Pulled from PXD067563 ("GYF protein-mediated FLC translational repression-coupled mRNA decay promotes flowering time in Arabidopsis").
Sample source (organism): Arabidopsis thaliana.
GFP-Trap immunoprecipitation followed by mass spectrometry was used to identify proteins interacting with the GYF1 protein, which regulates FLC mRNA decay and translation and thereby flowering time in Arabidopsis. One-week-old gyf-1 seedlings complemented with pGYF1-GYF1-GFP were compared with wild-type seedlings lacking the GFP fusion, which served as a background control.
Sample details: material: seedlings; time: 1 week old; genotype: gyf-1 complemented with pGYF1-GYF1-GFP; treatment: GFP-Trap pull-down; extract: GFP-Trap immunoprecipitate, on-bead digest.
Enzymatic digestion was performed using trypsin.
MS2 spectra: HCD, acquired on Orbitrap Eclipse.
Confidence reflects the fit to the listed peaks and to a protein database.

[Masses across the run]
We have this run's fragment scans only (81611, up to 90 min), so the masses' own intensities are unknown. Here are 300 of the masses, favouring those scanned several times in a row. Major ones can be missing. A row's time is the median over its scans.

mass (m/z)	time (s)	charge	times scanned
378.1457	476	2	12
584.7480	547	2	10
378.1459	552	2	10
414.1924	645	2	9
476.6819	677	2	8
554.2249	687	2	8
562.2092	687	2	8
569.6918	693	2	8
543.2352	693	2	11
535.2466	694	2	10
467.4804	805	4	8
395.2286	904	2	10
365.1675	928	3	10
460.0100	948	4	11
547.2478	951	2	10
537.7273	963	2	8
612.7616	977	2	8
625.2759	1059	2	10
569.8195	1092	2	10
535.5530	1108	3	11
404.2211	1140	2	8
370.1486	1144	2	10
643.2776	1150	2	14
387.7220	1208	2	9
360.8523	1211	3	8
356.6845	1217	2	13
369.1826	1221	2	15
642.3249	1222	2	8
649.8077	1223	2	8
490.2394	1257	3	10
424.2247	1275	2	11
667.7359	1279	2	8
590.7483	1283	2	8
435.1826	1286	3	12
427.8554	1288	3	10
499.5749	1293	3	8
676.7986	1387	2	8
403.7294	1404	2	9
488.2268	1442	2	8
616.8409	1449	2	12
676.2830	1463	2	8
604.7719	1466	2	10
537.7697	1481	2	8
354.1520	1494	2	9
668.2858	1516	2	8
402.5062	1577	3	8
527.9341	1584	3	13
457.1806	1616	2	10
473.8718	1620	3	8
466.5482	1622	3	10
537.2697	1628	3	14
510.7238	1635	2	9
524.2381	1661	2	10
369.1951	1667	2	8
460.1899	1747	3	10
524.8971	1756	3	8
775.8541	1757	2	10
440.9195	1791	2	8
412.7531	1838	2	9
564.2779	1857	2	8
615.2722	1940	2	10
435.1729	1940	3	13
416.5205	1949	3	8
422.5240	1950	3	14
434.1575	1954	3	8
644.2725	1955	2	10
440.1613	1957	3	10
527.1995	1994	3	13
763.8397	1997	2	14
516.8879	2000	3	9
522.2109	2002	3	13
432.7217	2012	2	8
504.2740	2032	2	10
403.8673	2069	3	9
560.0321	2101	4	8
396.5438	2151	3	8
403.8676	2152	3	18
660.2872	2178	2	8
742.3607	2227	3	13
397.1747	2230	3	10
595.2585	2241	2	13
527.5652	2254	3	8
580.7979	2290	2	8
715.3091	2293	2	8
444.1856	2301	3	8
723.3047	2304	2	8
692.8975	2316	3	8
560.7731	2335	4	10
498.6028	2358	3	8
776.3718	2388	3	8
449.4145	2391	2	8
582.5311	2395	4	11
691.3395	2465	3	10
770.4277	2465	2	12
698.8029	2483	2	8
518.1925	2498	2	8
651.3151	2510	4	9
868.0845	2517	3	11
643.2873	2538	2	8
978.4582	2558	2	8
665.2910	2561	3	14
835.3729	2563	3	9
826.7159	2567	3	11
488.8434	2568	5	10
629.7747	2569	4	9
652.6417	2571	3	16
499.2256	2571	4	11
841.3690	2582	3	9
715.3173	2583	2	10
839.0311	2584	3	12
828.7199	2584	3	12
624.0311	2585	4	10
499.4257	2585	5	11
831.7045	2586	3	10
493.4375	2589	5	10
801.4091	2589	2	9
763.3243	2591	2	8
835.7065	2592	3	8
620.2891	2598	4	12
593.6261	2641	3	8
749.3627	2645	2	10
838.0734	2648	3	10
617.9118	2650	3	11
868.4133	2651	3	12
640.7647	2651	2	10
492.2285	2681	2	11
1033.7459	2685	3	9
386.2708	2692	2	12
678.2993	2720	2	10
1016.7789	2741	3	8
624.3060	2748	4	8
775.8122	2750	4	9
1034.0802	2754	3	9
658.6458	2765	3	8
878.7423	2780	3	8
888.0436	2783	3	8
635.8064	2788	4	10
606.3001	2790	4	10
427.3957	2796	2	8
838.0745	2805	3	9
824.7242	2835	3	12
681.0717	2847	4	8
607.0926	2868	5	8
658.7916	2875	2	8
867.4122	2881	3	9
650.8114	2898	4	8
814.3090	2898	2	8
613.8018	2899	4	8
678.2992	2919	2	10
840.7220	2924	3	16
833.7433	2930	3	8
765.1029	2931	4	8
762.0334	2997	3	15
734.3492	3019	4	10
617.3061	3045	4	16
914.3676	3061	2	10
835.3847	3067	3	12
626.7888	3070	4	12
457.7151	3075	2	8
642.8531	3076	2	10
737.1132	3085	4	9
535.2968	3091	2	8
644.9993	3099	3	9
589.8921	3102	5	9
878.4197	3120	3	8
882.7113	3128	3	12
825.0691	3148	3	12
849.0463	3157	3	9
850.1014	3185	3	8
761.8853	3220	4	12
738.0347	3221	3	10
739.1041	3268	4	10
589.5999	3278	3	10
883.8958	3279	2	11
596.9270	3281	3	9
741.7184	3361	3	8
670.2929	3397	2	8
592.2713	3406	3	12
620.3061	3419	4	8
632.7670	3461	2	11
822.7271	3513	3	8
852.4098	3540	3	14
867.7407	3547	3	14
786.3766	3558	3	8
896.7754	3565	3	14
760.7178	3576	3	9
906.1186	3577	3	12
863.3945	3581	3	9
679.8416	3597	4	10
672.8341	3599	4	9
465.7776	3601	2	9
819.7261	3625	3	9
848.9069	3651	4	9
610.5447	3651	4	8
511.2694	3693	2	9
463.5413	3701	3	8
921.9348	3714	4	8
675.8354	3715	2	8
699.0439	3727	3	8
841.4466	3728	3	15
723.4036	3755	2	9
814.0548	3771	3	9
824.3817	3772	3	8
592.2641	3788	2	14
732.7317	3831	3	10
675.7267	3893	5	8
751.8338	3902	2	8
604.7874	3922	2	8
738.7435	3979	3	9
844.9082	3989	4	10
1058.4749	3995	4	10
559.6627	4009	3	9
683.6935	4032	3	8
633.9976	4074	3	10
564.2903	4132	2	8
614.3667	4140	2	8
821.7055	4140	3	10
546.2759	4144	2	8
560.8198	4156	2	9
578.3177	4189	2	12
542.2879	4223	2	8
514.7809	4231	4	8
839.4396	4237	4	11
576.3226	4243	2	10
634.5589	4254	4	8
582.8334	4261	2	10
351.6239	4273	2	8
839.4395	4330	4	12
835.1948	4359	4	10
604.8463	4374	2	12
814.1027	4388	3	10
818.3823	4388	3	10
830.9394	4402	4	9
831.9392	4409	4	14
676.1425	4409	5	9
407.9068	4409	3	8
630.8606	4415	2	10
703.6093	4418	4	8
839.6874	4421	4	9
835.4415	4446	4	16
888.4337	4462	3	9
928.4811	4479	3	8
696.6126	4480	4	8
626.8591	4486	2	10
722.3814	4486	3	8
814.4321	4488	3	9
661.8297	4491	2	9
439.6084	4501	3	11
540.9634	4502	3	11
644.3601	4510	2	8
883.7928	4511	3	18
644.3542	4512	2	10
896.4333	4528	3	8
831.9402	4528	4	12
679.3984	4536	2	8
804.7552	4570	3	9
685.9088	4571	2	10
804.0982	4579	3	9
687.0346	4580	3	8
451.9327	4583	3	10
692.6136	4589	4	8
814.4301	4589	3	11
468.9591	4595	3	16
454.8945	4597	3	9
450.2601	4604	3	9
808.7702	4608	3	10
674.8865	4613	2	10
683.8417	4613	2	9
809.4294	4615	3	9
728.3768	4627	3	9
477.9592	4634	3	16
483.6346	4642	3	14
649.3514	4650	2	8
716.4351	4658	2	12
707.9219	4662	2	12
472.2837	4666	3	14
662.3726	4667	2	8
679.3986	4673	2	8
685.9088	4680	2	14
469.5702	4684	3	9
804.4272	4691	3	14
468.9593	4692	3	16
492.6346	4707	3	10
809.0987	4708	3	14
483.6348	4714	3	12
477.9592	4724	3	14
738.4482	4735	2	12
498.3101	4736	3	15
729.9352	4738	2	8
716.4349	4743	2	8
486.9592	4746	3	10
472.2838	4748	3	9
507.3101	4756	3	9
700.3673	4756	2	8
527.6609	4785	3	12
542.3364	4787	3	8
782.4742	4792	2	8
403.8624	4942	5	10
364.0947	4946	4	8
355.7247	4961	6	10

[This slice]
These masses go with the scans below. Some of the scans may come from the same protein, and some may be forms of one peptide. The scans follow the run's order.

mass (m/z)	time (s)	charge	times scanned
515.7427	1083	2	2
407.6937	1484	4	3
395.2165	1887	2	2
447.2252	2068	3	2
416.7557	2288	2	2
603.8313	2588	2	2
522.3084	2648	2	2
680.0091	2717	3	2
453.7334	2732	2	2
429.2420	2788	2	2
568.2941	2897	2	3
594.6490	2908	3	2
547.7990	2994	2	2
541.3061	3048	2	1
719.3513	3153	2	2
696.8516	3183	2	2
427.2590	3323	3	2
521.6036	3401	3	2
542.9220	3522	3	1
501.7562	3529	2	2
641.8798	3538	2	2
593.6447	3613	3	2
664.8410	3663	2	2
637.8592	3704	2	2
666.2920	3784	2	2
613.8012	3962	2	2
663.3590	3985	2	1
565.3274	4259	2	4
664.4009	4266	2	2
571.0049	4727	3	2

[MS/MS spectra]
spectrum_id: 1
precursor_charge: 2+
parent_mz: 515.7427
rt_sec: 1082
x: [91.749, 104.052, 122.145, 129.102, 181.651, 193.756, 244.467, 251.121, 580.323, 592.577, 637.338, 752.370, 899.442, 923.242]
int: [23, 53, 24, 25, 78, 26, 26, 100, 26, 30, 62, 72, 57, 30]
Possible identities:
* MFDGYNKR | 99%
Fragment ions: 104.052 [imm. M], 251.121 [a2], 580.323 [y4], 637.338 [y5], 752.370 [y6], 899.442 [y7]

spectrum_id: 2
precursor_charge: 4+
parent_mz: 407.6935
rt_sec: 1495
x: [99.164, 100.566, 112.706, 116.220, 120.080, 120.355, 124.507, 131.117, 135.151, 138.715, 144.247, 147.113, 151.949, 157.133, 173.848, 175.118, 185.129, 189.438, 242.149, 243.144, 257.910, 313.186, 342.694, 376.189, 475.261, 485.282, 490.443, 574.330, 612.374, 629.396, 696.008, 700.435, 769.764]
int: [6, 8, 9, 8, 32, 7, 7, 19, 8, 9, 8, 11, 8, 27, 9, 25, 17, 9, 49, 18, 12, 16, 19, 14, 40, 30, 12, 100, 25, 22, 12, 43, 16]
Possible identities: unidentified

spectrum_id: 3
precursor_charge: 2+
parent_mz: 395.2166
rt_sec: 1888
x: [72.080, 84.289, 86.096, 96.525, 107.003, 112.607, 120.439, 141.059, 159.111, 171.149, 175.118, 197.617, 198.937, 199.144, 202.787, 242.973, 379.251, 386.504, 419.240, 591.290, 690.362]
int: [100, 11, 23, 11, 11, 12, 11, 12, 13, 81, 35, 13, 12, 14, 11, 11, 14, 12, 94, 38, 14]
Possible identities:
* VVGDPFR | 95%
Fragment ions: 72.080 [imm. V], 171.149 [a2], 175.118 [y1], 199.144 [b2], 419.240 [y3], 591.290 [y5], 690.362 [y6]

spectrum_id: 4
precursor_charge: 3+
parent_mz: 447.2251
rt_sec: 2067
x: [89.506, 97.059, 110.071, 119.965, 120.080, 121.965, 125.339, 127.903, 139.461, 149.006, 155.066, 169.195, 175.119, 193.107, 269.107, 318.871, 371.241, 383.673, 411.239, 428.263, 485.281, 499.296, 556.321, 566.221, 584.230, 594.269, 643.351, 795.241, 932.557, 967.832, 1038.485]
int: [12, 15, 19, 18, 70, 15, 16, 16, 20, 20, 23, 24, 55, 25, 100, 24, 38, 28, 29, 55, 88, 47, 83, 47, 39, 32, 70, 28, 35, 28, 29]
Possible identities:
* HMPMSLSGAGPVR | 99%
Fragment ions: 110.071 [imm. H], 175.119 [y1], 269.107 [b2], 371.241 [y3], 383.673 [b7-18^2], 411.239 [y4-17], 428.263 [y4], 499.296 [y5], 556.321 [y6], 566.221 [b5-18], 584.230 [b5], 643.351 [y7]

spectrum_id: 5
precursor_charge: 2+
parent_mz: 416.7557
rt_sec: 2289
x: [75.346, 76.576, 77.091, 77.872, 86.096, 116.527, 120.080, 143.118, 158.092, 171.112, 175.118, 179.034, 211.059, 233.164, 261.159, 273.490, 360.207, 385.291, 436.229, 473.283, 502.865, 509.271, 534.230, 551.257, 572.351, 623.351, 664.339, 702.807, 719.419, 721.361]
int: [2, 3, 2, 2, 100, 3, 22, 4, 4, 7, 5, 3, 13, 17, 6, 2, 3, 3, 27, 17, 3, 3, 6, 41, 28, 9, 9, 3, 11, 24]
Possible identities:
* IFVGGLAR | 40%
* LFVGGLAR | 40%
The sequence fits with Ile and with Leu.
Fragment ions (first sequence): 86.096 [imm. L/I], 120.080 [imm. F], 143.118 [internal-GL-28], 158.092 [y1-17], 171.112 [internal-GL], 175.118 [y1], 233.164 [a2], 261.159 [b2], 473.283 [y5], 572.351 [y6], 719.419 [y7]

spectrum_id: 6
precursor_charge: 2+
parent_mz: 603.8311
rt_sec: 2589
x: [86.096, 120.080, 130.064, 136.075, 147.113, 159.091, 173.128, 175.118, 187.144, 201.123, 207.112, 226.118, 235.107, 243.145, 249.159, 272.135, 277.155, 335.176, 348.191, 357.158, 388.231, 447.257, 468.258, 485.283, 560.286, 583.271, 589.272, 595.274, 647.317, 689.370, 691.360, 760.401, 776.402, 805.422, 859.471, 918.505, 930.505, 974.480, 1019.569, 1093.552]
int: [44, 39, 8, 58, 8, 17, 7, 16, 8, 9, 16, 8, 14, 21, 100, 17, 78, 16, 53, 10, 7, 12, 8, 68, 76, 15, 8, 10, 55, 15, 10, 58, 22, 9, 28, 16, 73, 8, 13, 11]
Possible identities:
* IYAVISPQMGK | 99%
Fragment ions: 86.096 [imm. L/I], 136.075 [imm. Y], 147.113 [y1], 173.128 [internal-IS-28], 201.123 [internal-IS], 207.112 [internal-YA-28], 226.118 [internal-PQ], 235.107 [internal-YA], 249.159 [a2], 272.135 [y5-17^2], 277.155 [b2], 335.176 [y3], 348.191 [b3], 357.158 [internal-PQM], 447.257 [b4], 560.286 [y5], 647.317 [y6], 760.401 [y7], 859.471 [y8], 930.505 [y9]

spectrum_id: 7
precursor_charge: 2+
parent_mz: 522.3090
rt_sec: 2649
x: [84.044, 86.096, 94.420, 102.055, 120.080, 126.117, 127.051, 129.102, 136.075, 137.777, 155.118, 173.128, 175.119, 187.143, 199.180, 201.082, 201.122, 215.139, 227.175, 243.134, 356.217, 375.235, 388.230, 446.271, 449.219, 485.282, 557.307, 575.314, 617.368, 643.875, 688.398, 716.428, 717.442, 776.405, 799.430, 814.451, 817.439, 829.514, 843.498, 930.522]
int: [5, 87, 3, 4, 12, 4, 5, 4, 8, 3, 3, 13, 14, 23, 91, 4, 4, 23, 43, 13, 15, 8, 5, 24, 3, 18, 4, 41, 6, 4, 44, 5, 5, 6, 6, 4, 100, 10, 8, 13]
Possible identities:
* LLEIEATVR | 99%
Fragment ions: 84.044 [imm. E-18], 86.096 [imm. L/I], 102.055 [imm. E], 173.128 [internal-TV-28], 175.119 [y1], 199.180 [a2], 201.122 [internal-TV], 215.139 [internal-LE-28], 227.175 [b2], 243.134 [internal-LE], 356.217 [b3], 375.235 [y3], 446.271 [y4], 557.307 [y5-18], 575.314 [y5], 688.398 [y6], 799.430 [y7-18], 817.439 [y7], 930.522 [y8]

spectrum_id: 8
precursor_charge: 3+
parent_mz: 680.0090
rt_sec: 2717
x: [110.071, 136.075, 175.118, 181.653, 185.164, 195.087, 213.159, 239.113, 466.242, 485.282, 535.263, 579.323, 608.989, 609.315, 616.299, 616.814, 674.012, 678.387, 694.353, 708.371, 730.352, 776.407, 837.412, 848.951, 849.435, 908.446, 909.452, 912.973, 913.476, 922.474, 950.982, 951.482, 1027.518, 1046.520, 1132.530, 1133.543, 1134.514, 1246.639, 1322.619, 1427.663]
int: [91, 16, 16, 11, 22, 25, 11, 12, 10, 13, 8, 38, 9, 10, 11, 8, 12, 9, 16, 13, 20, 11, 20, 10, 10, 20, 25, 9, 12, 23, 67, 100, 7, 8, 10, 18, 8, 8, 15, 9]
Possible identities:
* HGFIRPESSGYLDLYQR | 99%
Fragment ions: 110.071 [imm. H], 136.075 [imm. Y], 175.118 [y1], 195.087 [b2], 466.242 [y3], 579.323 [y4], 616.299 [b11^2], 674.012 [parent-18^3], 694.353 [y5], 730.352 [b13^2], 848.951 [y14^2], 913.476 [y15-18^2], 922.474 [y15^2], 950.982 [y16^2], 951.482 [y16^2 13C], 1027.518 [y8], 1427.663 [y12]

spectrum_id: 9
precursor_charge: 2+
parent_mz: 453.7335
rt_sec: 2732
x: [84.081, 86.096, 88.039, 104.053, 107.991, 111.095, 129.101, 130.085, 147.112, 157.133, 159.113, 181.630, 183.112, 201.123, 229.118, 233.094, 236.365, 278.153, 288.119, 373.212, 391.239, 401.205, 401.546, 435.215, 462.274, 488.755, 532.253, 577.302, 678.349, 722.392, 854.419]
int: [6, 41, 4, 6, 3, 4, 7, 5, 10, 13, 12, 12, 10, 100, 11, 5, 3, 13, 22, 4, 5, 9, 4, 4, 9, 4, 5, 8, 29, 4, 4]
Possible identities:
* DLTDALMK | 99%
Fragment ions: 84.081 [imm. K-17], 86.096 [imm. L/I], 88.039 [a1], 104.053 [imm. M], 129.101 [y1-18], 130.085 [y1-17], 147.112 [y1], 201.123 [a2], 229.118 [b2], 278.153 [y2], 288.119 [internal-TDA], 391.239 [y3], 401.205 [internal-LTDA], 462.274 [y4], 577.302 [y5], 678.349 [y6]

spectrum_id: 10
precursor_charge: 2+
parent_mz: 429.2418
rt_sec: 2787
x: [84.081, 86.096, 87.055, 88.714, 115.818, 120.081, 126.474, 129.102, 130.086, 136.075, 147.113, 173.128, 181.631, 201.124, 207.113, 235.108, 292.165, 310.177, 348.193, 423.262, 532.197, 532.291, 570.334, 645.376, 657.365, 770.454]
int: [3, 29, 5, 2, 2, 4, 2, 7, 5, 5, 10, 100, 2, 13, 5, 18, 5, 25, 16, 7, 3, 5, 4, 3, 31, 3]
Possible identities:
* SLFISYK | 95%
Fragment ions: 84.081 [imm. K-17], 86.096 [imm. L/I], 120.081 [imm. F], 129.102 [y1-18], 130.086 [y1-17], 136.075 [imm. Y], 147.113 [y1], 173.128 [a2], 201.124 [b2], 292.165 [y2-18], 310.177 [y2], 348.193 [b3], 657.365 [y5], 770.454 [y6]

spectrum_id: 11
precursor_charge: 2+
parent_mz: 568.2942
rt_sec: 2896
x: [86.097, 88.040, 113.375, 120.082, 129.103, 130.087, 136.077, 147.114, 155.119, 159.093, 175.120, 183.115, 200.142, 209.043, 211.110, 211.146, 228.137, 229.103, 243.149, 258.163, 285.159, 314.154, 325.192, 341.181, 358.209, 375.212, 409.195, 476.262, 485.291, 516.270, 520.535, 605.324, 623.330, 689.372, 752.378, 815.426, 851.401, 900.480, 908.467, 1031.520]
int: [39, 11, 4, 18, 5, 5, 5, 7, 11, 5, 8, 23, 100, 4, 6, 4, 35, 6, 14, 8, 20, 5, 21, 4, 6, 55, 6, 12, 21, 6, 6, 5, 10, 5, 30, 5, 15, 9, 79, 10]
Possible identities:
* NLGVEFTPMK | 99%
Fragment ions: 86.097 [imm. L/I], 120.082 [imm. F], 129.103 [y1-18], 130.087 [y1-17], 147.114 [y1], 200.142 [a2], 211.110 [b2-17], 228.137 [b2], 229.103 [internal-PM], 285.159 [b3], 375.212 [y3], 476.262 [y4], 605.324 [y5-18], 623.330 [y5], 752.378 [y6], 908.467 [y8]

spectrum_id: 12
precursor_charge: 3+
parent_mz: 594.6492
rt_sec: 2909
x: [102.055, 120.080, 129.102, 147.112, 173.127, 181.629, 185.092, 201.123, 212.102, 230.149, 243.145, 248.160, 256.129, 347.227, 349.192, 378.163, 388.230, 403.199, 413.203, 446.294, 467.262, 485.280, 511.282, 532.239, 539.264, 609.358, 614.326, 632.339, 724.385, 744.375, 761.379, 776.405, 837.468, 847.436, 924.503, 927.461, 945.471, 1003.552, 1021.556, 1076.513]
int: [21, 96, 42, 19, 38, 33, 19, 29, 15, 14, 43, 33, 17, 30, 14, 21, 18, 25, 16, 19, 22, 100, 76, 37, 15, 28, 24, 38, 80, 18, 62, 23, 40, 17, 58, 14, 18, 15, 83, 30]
Possible identities:
* KTPASFEPSIDYVVTK | 99%
Fragment ions: 102.055 [imm. E], 120.080 [imm. F], 129.102 [y1-18], 147.112 [y1], 173.127 [internal-SI-28], 185.092 [internal-PS], 201.123 [internal-SI], 230.149 [b2], 248.160 [y2], 256.129 [internal-PAS], 347.227 [y3], 378.163 [internal-DYV], 403.199 [internal-PASF], 413.203 [internal-PSID], 446.294 [y4], 467.262 [b5-18], 511.282 [y9^2], 532.239 [internal-PASFE], 609.358 [y5], 614.326 [b6-18], 632.339 [b6], 724.385 [y6], 761.379 [b7], 837.468 [y7], 924.503 [y8], 927.461 [b9-18], 945.471 [b9], 1003.552 [y9-18], 1021.556 [y9]

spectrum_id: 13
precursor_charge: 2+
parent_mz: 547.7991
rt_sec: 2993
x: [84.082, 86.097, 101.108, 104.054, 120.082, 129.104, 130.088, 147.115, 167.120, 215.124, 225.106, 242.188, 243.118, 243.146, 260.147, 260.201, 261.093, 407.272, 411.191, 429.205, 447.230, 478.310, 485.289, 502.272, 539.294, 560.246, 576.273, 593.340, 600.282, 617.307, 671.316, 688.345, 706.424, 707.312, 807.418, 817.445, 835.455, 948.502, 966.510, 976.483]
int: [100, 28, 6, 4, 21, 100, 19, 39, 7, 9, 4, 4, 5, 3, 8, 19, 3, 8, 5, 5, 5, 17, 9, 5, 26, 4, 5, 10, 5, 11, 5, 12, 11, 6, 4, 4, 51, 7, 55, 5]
Possible identities:
* KMELDAFLK | 99%
Fragment ions: 84.082 [imm. K-17], 86.097 [imm. L/I], 101.108 [a1], 104.054 [imm. M], 120.082 [imm. F], 129.104 [y1-18], 130.088 [y1-17], 147.115 [y1], 242.188 [y2-18], 243.118 [b2-17], 260.147 [b2], 260.201 [y2], 261.093 [internal-ME], 407.272 [y3], 429.205 [internal-ELDA], 447.230 [internal-LDAF], 478.310 [y4], 502.272 [b4], 539.294 [parent-17^2], 593.340 [y5], 600.282 [b5-17], 617.307 [b5], 671.316 [b6-17], 688.345 [b6], 706.424 [y6], 948.502 [b8], 966.510 [y8]

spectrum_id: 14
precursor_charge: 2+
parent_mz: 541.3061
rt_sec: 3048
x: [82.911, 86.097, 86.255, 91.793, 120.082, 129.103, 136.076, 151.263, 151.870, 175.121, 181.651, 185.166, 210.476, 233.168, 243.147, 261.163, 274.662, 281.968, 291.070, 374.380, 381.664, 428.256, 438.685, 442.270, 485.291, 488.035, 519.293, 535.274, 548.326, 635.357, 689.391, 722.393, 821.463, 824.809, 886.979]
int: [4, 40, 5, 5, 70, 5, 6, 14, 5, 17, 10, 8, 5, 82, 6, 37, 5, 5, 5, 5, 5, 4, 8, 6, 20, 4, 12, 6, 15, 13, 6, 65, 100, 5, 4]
Possible identities:
* FLVSSPYIR | 99%
Fragment ions: 86.097 [imm. L/I], 120.082 [imm. F], 136.076 [imm. Y], 175.121 [y1], 233.168 [a2], 261.163 [b2], 548.326 [y4], 635.357 [y5], 722.393 [y6], 821.463 [y7]

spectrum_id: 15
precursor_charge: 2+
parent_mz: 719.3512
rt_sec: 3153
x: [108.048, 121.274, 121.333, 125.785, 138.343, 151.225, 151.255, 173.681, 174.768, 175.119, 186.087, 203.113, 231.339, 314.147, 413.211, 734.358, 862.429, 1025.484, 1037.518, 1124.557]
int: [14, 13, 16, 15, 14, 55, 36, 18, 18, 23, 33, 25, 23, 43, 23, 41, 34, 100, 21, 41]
Possible identities:
* AGGQVYQWEIMR | 99%
Fragment ions: 175.119 [y1], 186.087 [b3], 314.147 [b4], 413.211 [b5], 734.358 [y5], 862.429 [y6], 1025.484 [y7], 1124.557 [y8]

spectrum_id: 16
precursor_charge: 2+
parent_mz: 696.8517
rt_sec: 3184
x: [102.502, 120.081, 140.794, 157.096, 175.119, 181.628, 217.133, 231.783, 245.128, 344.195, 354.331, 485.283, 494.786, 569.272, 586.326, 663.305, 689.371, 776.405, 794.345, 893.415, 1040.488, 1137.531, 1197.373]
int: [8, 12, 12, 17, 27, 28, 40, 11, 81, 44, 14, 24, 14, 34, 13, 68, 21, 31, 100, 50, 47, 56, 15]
Possible identities:
* VGVPFVMGTTGGDR | 99%
Fragment ions: 120.081 [imm. F], 157.096 [b2], 175.119 [y1], 217.133 [internal-PF-28], 245.128 [internal-PF], 344.195 [internal-VPF], 569.272 [y11^2], 663.305 [y7], 794.345 [y8], 893.415 [y9], 1040.488 [y10], 1137.531 [y11]

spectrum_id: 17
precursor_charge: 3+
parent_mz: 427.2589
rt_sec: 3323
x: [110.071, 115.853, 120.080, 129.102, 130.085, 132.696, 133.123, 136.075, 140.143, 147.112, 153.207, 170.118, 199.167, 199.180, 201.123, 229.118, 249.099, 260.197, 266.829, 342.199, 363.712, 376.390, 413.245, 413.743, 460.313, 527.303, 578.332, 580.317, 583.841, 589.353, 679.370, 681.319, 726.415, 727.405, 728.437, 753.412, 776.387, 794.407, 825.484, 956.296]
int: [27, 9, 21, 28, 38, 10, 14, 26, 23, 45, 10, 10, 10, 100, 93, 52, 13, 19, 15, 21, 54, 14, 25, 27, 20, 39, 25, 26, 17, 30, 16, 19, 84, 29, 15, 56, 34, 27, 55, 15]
Possible identities:
* LIDIVHESLLK | 99%
Fragment ions: 110.071 [imm. H], 129.102 [y1-18], 130.085 [y1-17], 147.112 [y1], 199.180 [a2], 201.123 [internal-SL], 229.118 [internal-ID], 260.197 [y2], 342.199 [b3], 363.712 [y6^2], 413.245 [y7^2], 460.313 [y4], 527.303 [y9^2], 583.841 [y10^2], 589.353 [y5], 726.415 [y6], 825.484 [y7]

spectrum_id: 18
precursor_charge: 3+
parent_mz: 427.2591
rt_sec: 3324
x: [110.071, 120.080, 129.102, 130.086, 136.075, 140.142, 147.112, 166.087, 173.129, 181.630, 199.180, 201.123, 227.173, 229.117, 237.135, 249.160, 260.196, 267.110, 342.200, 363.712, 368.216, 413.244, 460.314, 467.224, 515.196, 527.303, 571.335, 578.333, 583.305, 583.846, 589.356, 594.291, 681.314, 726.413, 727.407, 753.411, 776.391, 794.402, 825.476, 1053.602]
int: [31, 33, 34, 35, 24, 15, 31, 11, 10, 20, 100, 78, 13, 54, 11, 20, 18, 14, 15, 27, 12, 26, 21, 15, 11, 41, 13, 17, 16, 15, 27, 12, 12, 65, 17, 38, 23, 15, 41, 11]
Same precursor as scan 17 and at about the same time. The peaks in common include that scan's y4, y5, y6, y6^2, y7, y7^2, y9^2 and y10^2.
Possible identities:
* LIDIVHESLLK | 99%
Fragment ions: 110.071 [imm. H], 129.102 [y1-18], 130.086 [y1-17], 147.112 [y1], 173.129 [internal-SL-28], 199.180 [a2], 201.123 [internal-SL], 227.173 [b2], 229.117 [internal-ID], 237.135 [internal-VH], 260.196 [y2], 267.110 [internal-HE], 342.200 [b3], 363.712 [y6^2], 413.244 [y7^2], 460.314 [y4], 467.224 [internal-HESL], 527.303 [y9^2], 571.335 [y5-18], 583.846 [y10^2], 589.356 [y5], 726.413 [y6], 825.476 [y7], 1053.602 [y9]

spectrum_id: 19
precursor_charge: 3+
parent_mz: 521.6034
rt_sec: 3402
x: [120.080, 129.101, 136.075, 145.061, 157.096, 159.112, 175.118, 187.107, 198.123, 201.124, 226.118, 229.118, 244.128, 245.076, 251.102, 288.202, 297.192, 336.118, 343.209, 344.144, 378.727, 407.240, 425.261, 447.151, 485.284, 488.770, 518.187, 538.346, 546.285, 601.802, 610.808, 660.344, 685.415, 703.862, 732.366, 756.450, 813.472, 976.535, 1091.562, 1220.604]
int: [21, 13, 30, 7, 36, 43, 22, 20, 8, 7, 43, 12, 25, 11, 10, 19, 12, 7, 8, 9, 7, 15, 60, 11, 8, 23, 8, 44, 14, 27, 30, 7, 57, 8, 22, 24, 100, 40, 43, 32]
Possible identities:
* VGSVEDYGAFIHLR | 99%
Fragment ions: 120.080 [imm. F], 129.101 [a2], 136.075 [imm. Y], 145.061 [internal-GS], 157.096 [b2], 159.112 [internal-SV-28], 175.118 [y1], 187.107 [internal-SV], 201.124 [internal-VE-28], 226.118 [b3-18], 229.118 [internal-VE], 244.128 [b3], 245.076 [internal-ED], 288.202 [y2], 336.118 [internal-DYG], 343.209 [y5^2], 344.144 [internal-VED], 378.727 [y6^2], 407.240 [y7^2], 425.261 [y3], 488.770 [y8^2], 538.346 [y4], 546.285 [y9^2], 601.802 [y10-18^2], 610.808 [y10^2], 660.344 [y11^2], 685.415 [y5], 703.862 [y12^2], 732.366 [y13^2], 756.450 [y6], 813.472 [y7], 976.535 [y8], 1091.562 [y9], 1220.604 [y10]

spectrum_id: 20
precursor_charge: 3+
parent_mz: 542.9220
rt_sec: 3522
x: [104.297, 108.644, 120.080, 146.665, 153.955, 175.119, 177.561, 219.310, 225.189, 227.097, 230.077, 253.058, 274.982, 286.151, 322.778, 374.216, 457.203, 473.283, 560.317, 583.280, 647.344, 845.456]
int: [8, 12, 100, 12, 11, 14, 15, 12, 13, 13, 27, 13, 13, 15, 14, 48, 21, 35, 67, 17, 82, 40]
Possible identities:
* NDNLFDNFSSVAQR | 99%
Fragment ions: 120.080 [imm. F], 175.119 [y1], 230.077 [b2], 286.151 [y2-17], 374.216 [y3], 457.203 [b4], 473.283 [y4], 560.317 [y5], 647.344 [y6]

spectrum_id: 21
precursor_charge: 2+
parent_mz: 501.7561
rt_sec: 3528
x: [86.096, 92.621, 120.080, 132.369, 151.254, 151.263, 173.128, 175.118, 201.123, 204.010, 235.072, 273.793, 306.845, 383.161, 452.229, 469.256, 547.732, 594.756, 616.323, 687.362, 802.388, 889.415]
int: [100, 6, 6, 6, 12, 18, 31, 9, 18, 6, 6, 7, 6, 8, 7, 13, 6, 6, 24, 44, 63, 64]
Possible identities:
* LSDAFFFR | 99%
Fragment ions: 86.096 [imm. L/I], 120.080 [imm. F], 173.128 [a2], 175.118 [y1], 201.123 [b2], 452.229 [y3-17], 469.256 [y3], 616.323 [y4], 687.362 [y5], 802.388 [y6], 889.415 [y7]

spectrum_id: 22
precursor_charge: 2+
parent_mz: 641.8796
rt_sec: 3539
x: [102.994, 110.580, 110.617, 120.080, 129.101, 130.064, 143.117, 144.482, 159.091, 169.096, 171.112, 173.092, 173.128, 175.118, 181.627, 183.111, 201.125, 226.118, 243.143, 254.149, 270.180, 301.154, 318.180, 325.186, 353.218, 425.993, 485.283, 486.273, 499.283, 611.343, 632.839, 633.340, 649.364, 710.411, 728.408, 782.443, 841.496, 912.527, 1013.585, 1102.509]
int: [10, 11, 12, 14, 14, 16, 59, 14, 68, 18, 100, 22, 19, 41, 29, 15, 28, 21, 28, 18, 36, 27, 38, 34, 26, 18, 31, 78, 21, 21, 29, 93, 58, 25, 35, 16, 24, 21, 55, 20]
Possible identities:
* AVVTALNKPAWI | 99%
Fragment ions: 143.117 [a2], 159.091 [imm. W], 169.096 [internal-PA], 171.112 [b2], 173.092 [internal-TA], 173.128 [internal-VT-28], 183.111 [internal-VT-18], 201.125 [internal-VT], 243.143 [internal-NK], 270.180 [b3], 318.180 [y2], 353.218 [b4-18], 486.273 [y4], 728.408 [y6], 841.496 [y7], 912.527 [y8], 1013.585 [y9]

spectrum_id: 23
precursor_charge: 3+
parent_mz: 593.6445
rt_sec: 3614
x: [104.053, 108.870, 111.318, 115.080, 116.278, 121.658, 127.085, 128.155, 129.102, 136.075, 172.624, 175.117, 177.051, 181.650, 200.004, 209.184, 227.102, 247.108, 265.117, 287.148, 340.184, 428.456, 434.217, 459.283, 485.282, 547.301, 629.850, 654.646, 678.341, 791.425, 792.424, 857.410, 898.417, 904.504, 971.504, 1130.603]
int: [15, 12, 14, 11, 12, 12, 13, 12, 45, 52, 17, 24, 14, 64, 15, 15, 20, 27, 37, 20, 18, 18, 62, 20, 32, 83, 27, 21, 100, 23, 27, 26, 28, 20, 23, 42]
Possible identities:
* EYVEKPELLMLQMR | 99%
Fragment ions: 104.053 [imm. M], 136.075 [imm. Y], 175.117 [y1], 227.102 [internal-PE], 265.117 [a2], 340.184 [internal-PEL], 434.217 [y3], 547.301 [y4], 629.850 [y10^2], 678.341 [y5], 791.425 [y6], 857.410 [b7-18], 904.504 [y7], 1130.603 [y9]

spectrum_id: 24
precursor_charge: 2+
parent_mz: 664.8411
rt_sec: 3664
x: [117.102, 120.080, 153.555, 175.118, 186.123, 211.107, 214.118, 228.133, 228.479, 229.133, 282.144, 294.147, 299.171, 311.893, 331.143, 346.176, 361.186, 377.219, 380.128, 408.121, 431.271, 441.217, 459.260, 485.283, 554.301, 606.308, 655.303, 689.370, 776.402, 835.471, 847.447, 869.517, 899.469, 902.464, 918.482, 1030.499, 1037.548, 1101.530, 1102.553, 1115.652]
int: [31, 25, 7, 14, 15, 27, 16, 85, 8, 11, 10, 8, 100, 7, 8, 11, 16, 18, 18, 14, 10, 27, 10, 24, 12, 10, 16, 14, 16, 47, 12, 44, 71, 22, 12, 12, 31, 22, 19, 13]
Possible identities:
* VQAMPTFIFM(+15.99)K | 99%
Fragment ions: 120.080 [imm. F], 211.107 [b2-17], 228.133 [b2], 282.144 [b3-17], 294.147 [y2], 299.171 [b3], 331.143 [internal-QAM], 346.176 [internal-PTF], 377.219 [y3-64], 441.217 [y3], 459.260 [internal-PTFI], 554.301 [y4], 835.471 [y7-64], 899.469 [y7], 1030.499 [y8], 1037.548 [y9-64]

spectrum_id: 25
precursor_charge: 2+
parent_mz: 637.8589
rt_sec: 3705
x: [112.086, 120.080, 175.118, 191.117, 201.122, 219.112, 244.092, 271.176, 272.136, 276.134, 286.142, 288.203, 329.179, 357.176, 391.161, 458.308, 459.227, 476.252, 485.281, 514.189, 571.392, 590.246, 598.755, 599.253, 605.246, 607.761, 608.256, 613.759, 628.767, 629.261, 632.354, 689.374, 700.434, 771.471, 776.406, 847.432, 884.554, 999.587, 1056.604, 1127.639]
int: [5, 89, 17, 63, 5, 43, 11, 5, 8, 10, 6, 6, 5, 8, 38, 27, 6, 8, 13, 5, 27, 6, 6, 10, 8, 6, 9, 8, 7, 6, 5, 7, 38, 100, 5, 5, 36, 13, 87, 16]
Possible identities:
* FAGDIAEIGIIR | 99%
Fragment ions: 112.086 [imm. R-17], 120.080 [imm. F], 175.118 [y1], 191.117 [a2], 219.112 [b2], 244.092 [internal-AGD], 271.176 [y2-17], 276.134 [b3], 286.142 [internal-GDI], 288.203 [y2], 357.176 [internal-AGDI], 391.161 [b4], 458.308 [y4], 571.392 [y5], 700.434 [y6], 771.471 [y7], 884.554 [y8], 999.587 [y9], 1056.604 [y10], 1127.639 [y11]

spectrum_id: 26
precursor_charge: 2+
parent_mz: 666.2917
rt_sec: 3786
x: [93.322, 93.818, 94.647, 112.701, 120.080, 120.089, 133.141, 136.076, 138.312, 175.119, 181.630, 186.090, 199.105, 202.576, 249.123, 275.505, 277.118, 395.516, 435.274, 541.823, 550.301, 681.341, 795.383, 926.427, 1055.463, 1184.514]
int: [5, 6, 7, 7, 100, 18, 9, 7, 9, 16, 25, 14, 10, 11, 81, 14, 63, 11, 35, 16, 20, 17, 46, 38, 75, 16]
Possible identities:
* FEEMNMDLFR | 99%
Fragment ions: 120.080 [imm. F], 175.119 [y1], 249.123 [a2], 277.118 [b2], 435.274 [y3], 550.301 [y4], 681.341 [y5], 795.383 [y6], 926.427 [y7], 1055.463 [y8], 1184.514 [y9]

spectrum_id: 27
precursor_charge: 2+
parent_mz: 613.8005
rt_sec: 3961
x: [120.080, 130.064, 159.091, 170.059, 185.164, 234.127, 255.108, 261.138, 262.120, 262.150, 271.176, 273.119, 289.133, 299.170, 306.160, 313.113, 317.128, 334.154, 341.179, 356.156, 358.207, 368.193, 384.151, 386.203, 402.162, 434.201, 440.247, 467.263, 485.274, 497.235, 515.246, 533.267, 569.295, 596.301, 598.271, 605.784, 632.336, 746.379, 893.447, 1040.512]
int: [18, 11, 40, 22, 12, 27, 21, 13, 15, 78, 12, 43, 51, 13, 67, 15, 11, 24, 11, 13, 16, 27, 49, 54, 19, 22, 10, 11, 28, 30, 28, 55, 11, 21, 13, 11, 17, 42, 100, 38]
Possible identities:
* WFFNVVGDSR | 99%
Fragment ions: 120.080 [imm. F], 159.091 [imm. W], 262.120 [internal-FN], 262.150 [y2], 306.160 [a2], 334.154 [b2], 434.201 [y4], 533.267 [y5], 632.336 [y6], 746.379 [y7], 893.447 [y8], 1040.512 [y9]

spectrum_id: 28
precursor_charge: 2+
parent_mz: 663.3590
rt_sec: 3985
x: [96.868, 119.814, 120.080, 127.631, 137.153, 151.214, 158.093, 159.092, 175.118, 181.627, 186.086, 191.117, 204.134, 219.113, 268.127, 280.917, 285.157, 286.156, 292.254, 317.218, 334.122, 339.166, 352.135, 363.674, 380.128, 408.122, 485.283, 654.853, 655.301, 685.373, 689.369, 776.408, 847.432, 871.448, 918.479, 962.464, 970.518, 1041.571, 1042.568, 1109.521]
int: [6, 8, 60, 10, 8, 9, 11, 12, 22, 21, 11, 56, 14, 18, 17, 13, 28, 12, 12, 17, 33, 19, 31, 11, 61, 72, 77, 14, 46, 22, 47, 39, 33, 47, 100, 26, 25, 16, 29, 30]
Possible identities:
* QGVAVWNPWLR | 99%
Fragment ions: 158.093 [a2], 159.092 [imm. W], 175.118 [y1], 186.086 [b2], 268.127 [b3-17], 285.157 [b3], 339.166 [b4-17], 654.853 [parent-17^2], 685.373 [y5], 871.448 [y6], 970.518 [y7], 1041.571 [y8]

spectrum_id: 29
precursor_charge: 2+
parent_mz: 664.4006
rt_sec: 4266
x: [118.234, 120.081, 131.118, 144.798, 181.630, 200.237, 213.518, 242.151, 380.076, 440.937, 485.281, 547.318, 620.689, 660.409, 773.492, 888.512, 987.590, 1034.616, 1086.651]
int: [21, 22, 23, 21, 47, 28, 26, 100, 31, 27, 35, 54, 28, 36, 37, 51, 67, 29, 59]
Possible identities:
* LQVVDLIGTTLR | 99%
Fragment ions: 242.151 [b2], 485.281 [y9-18^2], 547.318 [y5], 660.409 [y6], 773.492 [y7], 888.512 [y8], 987.590 [y9], 1086.651 [y10]

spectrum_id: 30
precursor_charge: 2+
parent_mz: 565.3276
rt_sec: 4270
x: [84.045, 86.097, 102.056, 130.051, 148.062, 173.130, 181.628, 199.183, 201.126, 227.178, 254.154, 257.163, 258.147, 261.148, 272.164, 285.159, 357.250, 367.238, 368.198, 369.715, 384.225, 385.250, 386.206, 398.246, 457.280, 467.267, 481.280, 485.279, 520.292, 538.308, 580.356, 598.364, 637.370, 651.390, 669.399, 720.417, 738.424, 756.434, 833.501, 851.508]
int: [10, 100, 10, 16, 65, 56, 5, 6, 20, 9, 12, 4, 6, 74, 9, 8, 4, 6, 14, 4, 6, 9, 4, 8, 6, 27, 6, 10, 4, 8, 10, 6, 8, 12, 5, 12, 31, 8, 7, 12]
Possible identities:
* TVGAGVIGTILE | 99%
Fragment ions: 84.045 [imm. E-18], 86.097 [imm. L/I], 102.056 [imm. E], 130.051 [y1-18], 148.062 [y1], 173.130 [a2], 199.183 [internal-IL-28], 201.126 [b2], 227.178 [internal-IL], 254.154 [internal-IGT-18], 258.147 [b3], 261.148 [y2], 272.164 [internal-IGT], 285.159 [internal-VGAG], 368.198 [b5-18], 385.250 [internal-IGTI], 386.206 [b5], 457.280 [a6], 467.267 [b6-18], 485.279 [b6], 580.356 [b7-18], 598.364 [b7], 637.370 [b8-18], 738.424 [b9-18], 756.434 [b9], 851.508 [b10-18]

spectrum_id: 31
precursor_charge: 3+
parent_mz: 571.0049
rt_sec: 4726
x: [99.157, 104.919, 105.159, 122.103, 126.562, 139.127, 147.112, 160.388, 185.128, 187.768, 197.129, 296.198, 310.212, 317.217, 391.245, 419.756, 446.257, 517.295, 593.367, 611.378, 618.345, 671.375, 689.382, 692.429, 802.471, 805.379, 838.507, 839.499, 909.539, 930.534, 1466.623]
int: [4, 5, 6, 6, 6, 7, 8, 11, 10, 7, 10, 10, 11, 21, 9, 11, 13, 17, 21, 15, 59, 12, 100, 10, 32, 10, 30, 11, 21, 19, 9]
Possible identities:
* VPVITTVAGALATAEGIK | 98%
Fragment ions: 147.112 [y1], 185.128 [internal-AL], 197.129 [b2], 296.198 [b3], 310.212 [internal-PVI], 317.217 [y3], 446.257 [y4], 517.295 [y5], 593.367 [b6-18], 611.378 [b6], 618.345 [y6], 671.375 [y7-18], 689.382 [y7], 692.429 [b7-18], 802.471 [y8], 838.507 [b9], 909.539 [b10], 930.534 [y10]

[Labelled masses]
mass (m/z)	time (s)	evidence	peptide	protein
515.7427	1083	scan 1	MFDGYNKR	SFGH
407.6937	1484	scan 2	unknown	-
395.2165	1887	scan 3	VVGDPFR	ALDH2B4
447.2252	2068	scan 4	HMPMSLSGAGPVR	CARB
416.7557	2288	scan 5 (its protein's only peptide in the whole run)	IFVGGLAR (only a guess)	At3g29740, if the peptide is right (rests on one peptide)
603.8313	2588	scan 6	IYAVISPQMGK	DAPB1 (or a close relative)
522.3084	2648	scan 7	LLEIEATVR	At1g09620
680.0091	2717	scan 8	HGFIRPESSGYLDLYQR	NUDT20
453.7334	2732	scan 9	DLTDALMK	ACT1
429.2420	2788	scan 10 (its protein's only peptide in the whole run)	SLFISYK	At4g31130 (Q9M089) (rests on one peptide)
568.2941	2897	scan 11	NLGVEFTPMK	NAD-dependent epimerase/dehydratase domain-containing protein (A0A178WBP0)
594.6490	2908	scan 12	KTPASFEPSIDYVVTK	CARB
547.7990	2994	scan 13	KMELDAFLK	ATPA
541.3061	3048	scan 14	FLVSSPYIR	AATP2 (or a close relative)
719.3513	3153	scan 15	AGGQVYQWEIMR	At1g09620
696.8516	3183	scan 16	VGVPFVMGTTGGDR	DAPB1 (or a close relative)
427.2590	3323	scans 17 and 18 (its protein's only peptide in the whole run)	LIDIVHESLLK	LIP2P (rests on one peptide)
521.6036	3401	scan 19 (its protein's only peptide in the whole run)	VGSVEDYGAFIHLR	hypothetical protein (A0A7G2ES73) (rests on one peptide)
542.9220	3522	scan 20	NDNLFDNFSSVAQR	FAB2
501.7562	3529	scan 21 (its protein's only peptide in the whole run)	LSDAFFFR	At4g35850 (rests on one peptide)
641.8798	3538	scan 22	AVVTALNKPAWI	ALDH2B4
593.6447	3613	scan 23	EYVEKPELLMLQMR	BCE2
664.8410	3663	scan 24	VQAMPTFIFM(+15.99)K	TRX3
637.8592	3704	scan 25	FAGDIAEIGIIR	DEGP2
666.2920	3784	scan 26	FEEMNMDLFR	HSP70-2 (or a close relative)
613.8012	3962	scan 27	WFFNVVGDSR	ACS
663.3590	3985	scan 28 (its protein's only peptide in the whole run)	QGVAVWNPWLR	At3g17710 (rests on one peptide)
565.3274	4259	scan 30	TVGAGVIGTILE	TUFA
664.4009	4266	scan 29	LQVVDLIGTTLR	FZL
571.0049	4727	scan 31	VPVITTVAGALATAEGIK	CARB

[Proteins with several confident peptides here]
- Scans 3 and 22: 2 peptides of Aldehyde dehydrogenase family 2 member B4, mitochondrial (ALDH2B4, Q9SU63). These scans cover residues 367-373 and 527-538 of its 538 residues.
- Scans 4, 12 and 31: 3 peptides of Carbamoyl phosphate synthase arginine-specific large chain, chloroplastic (CARB, Q42601). These scans cover residues 434-449, 751-763 and 1144-1161 of its 1187 residues.
- Scans 6 and 16: 2 peptides of 4-hydroxy-tetrahydrodipicolinate reductase 1, chloroplastic (DAPB1, O80574). These scans cover residues 164-177 and 189-199 of its 347 residues. Each could also come from a close relative.
- Scans 7 and 15: 2 peptides of Leucine--tRNA ligase, cytoplasmic (At1g09620, F4I116). These scans cover residues 14-22 and 155-166 of its 1091 residues.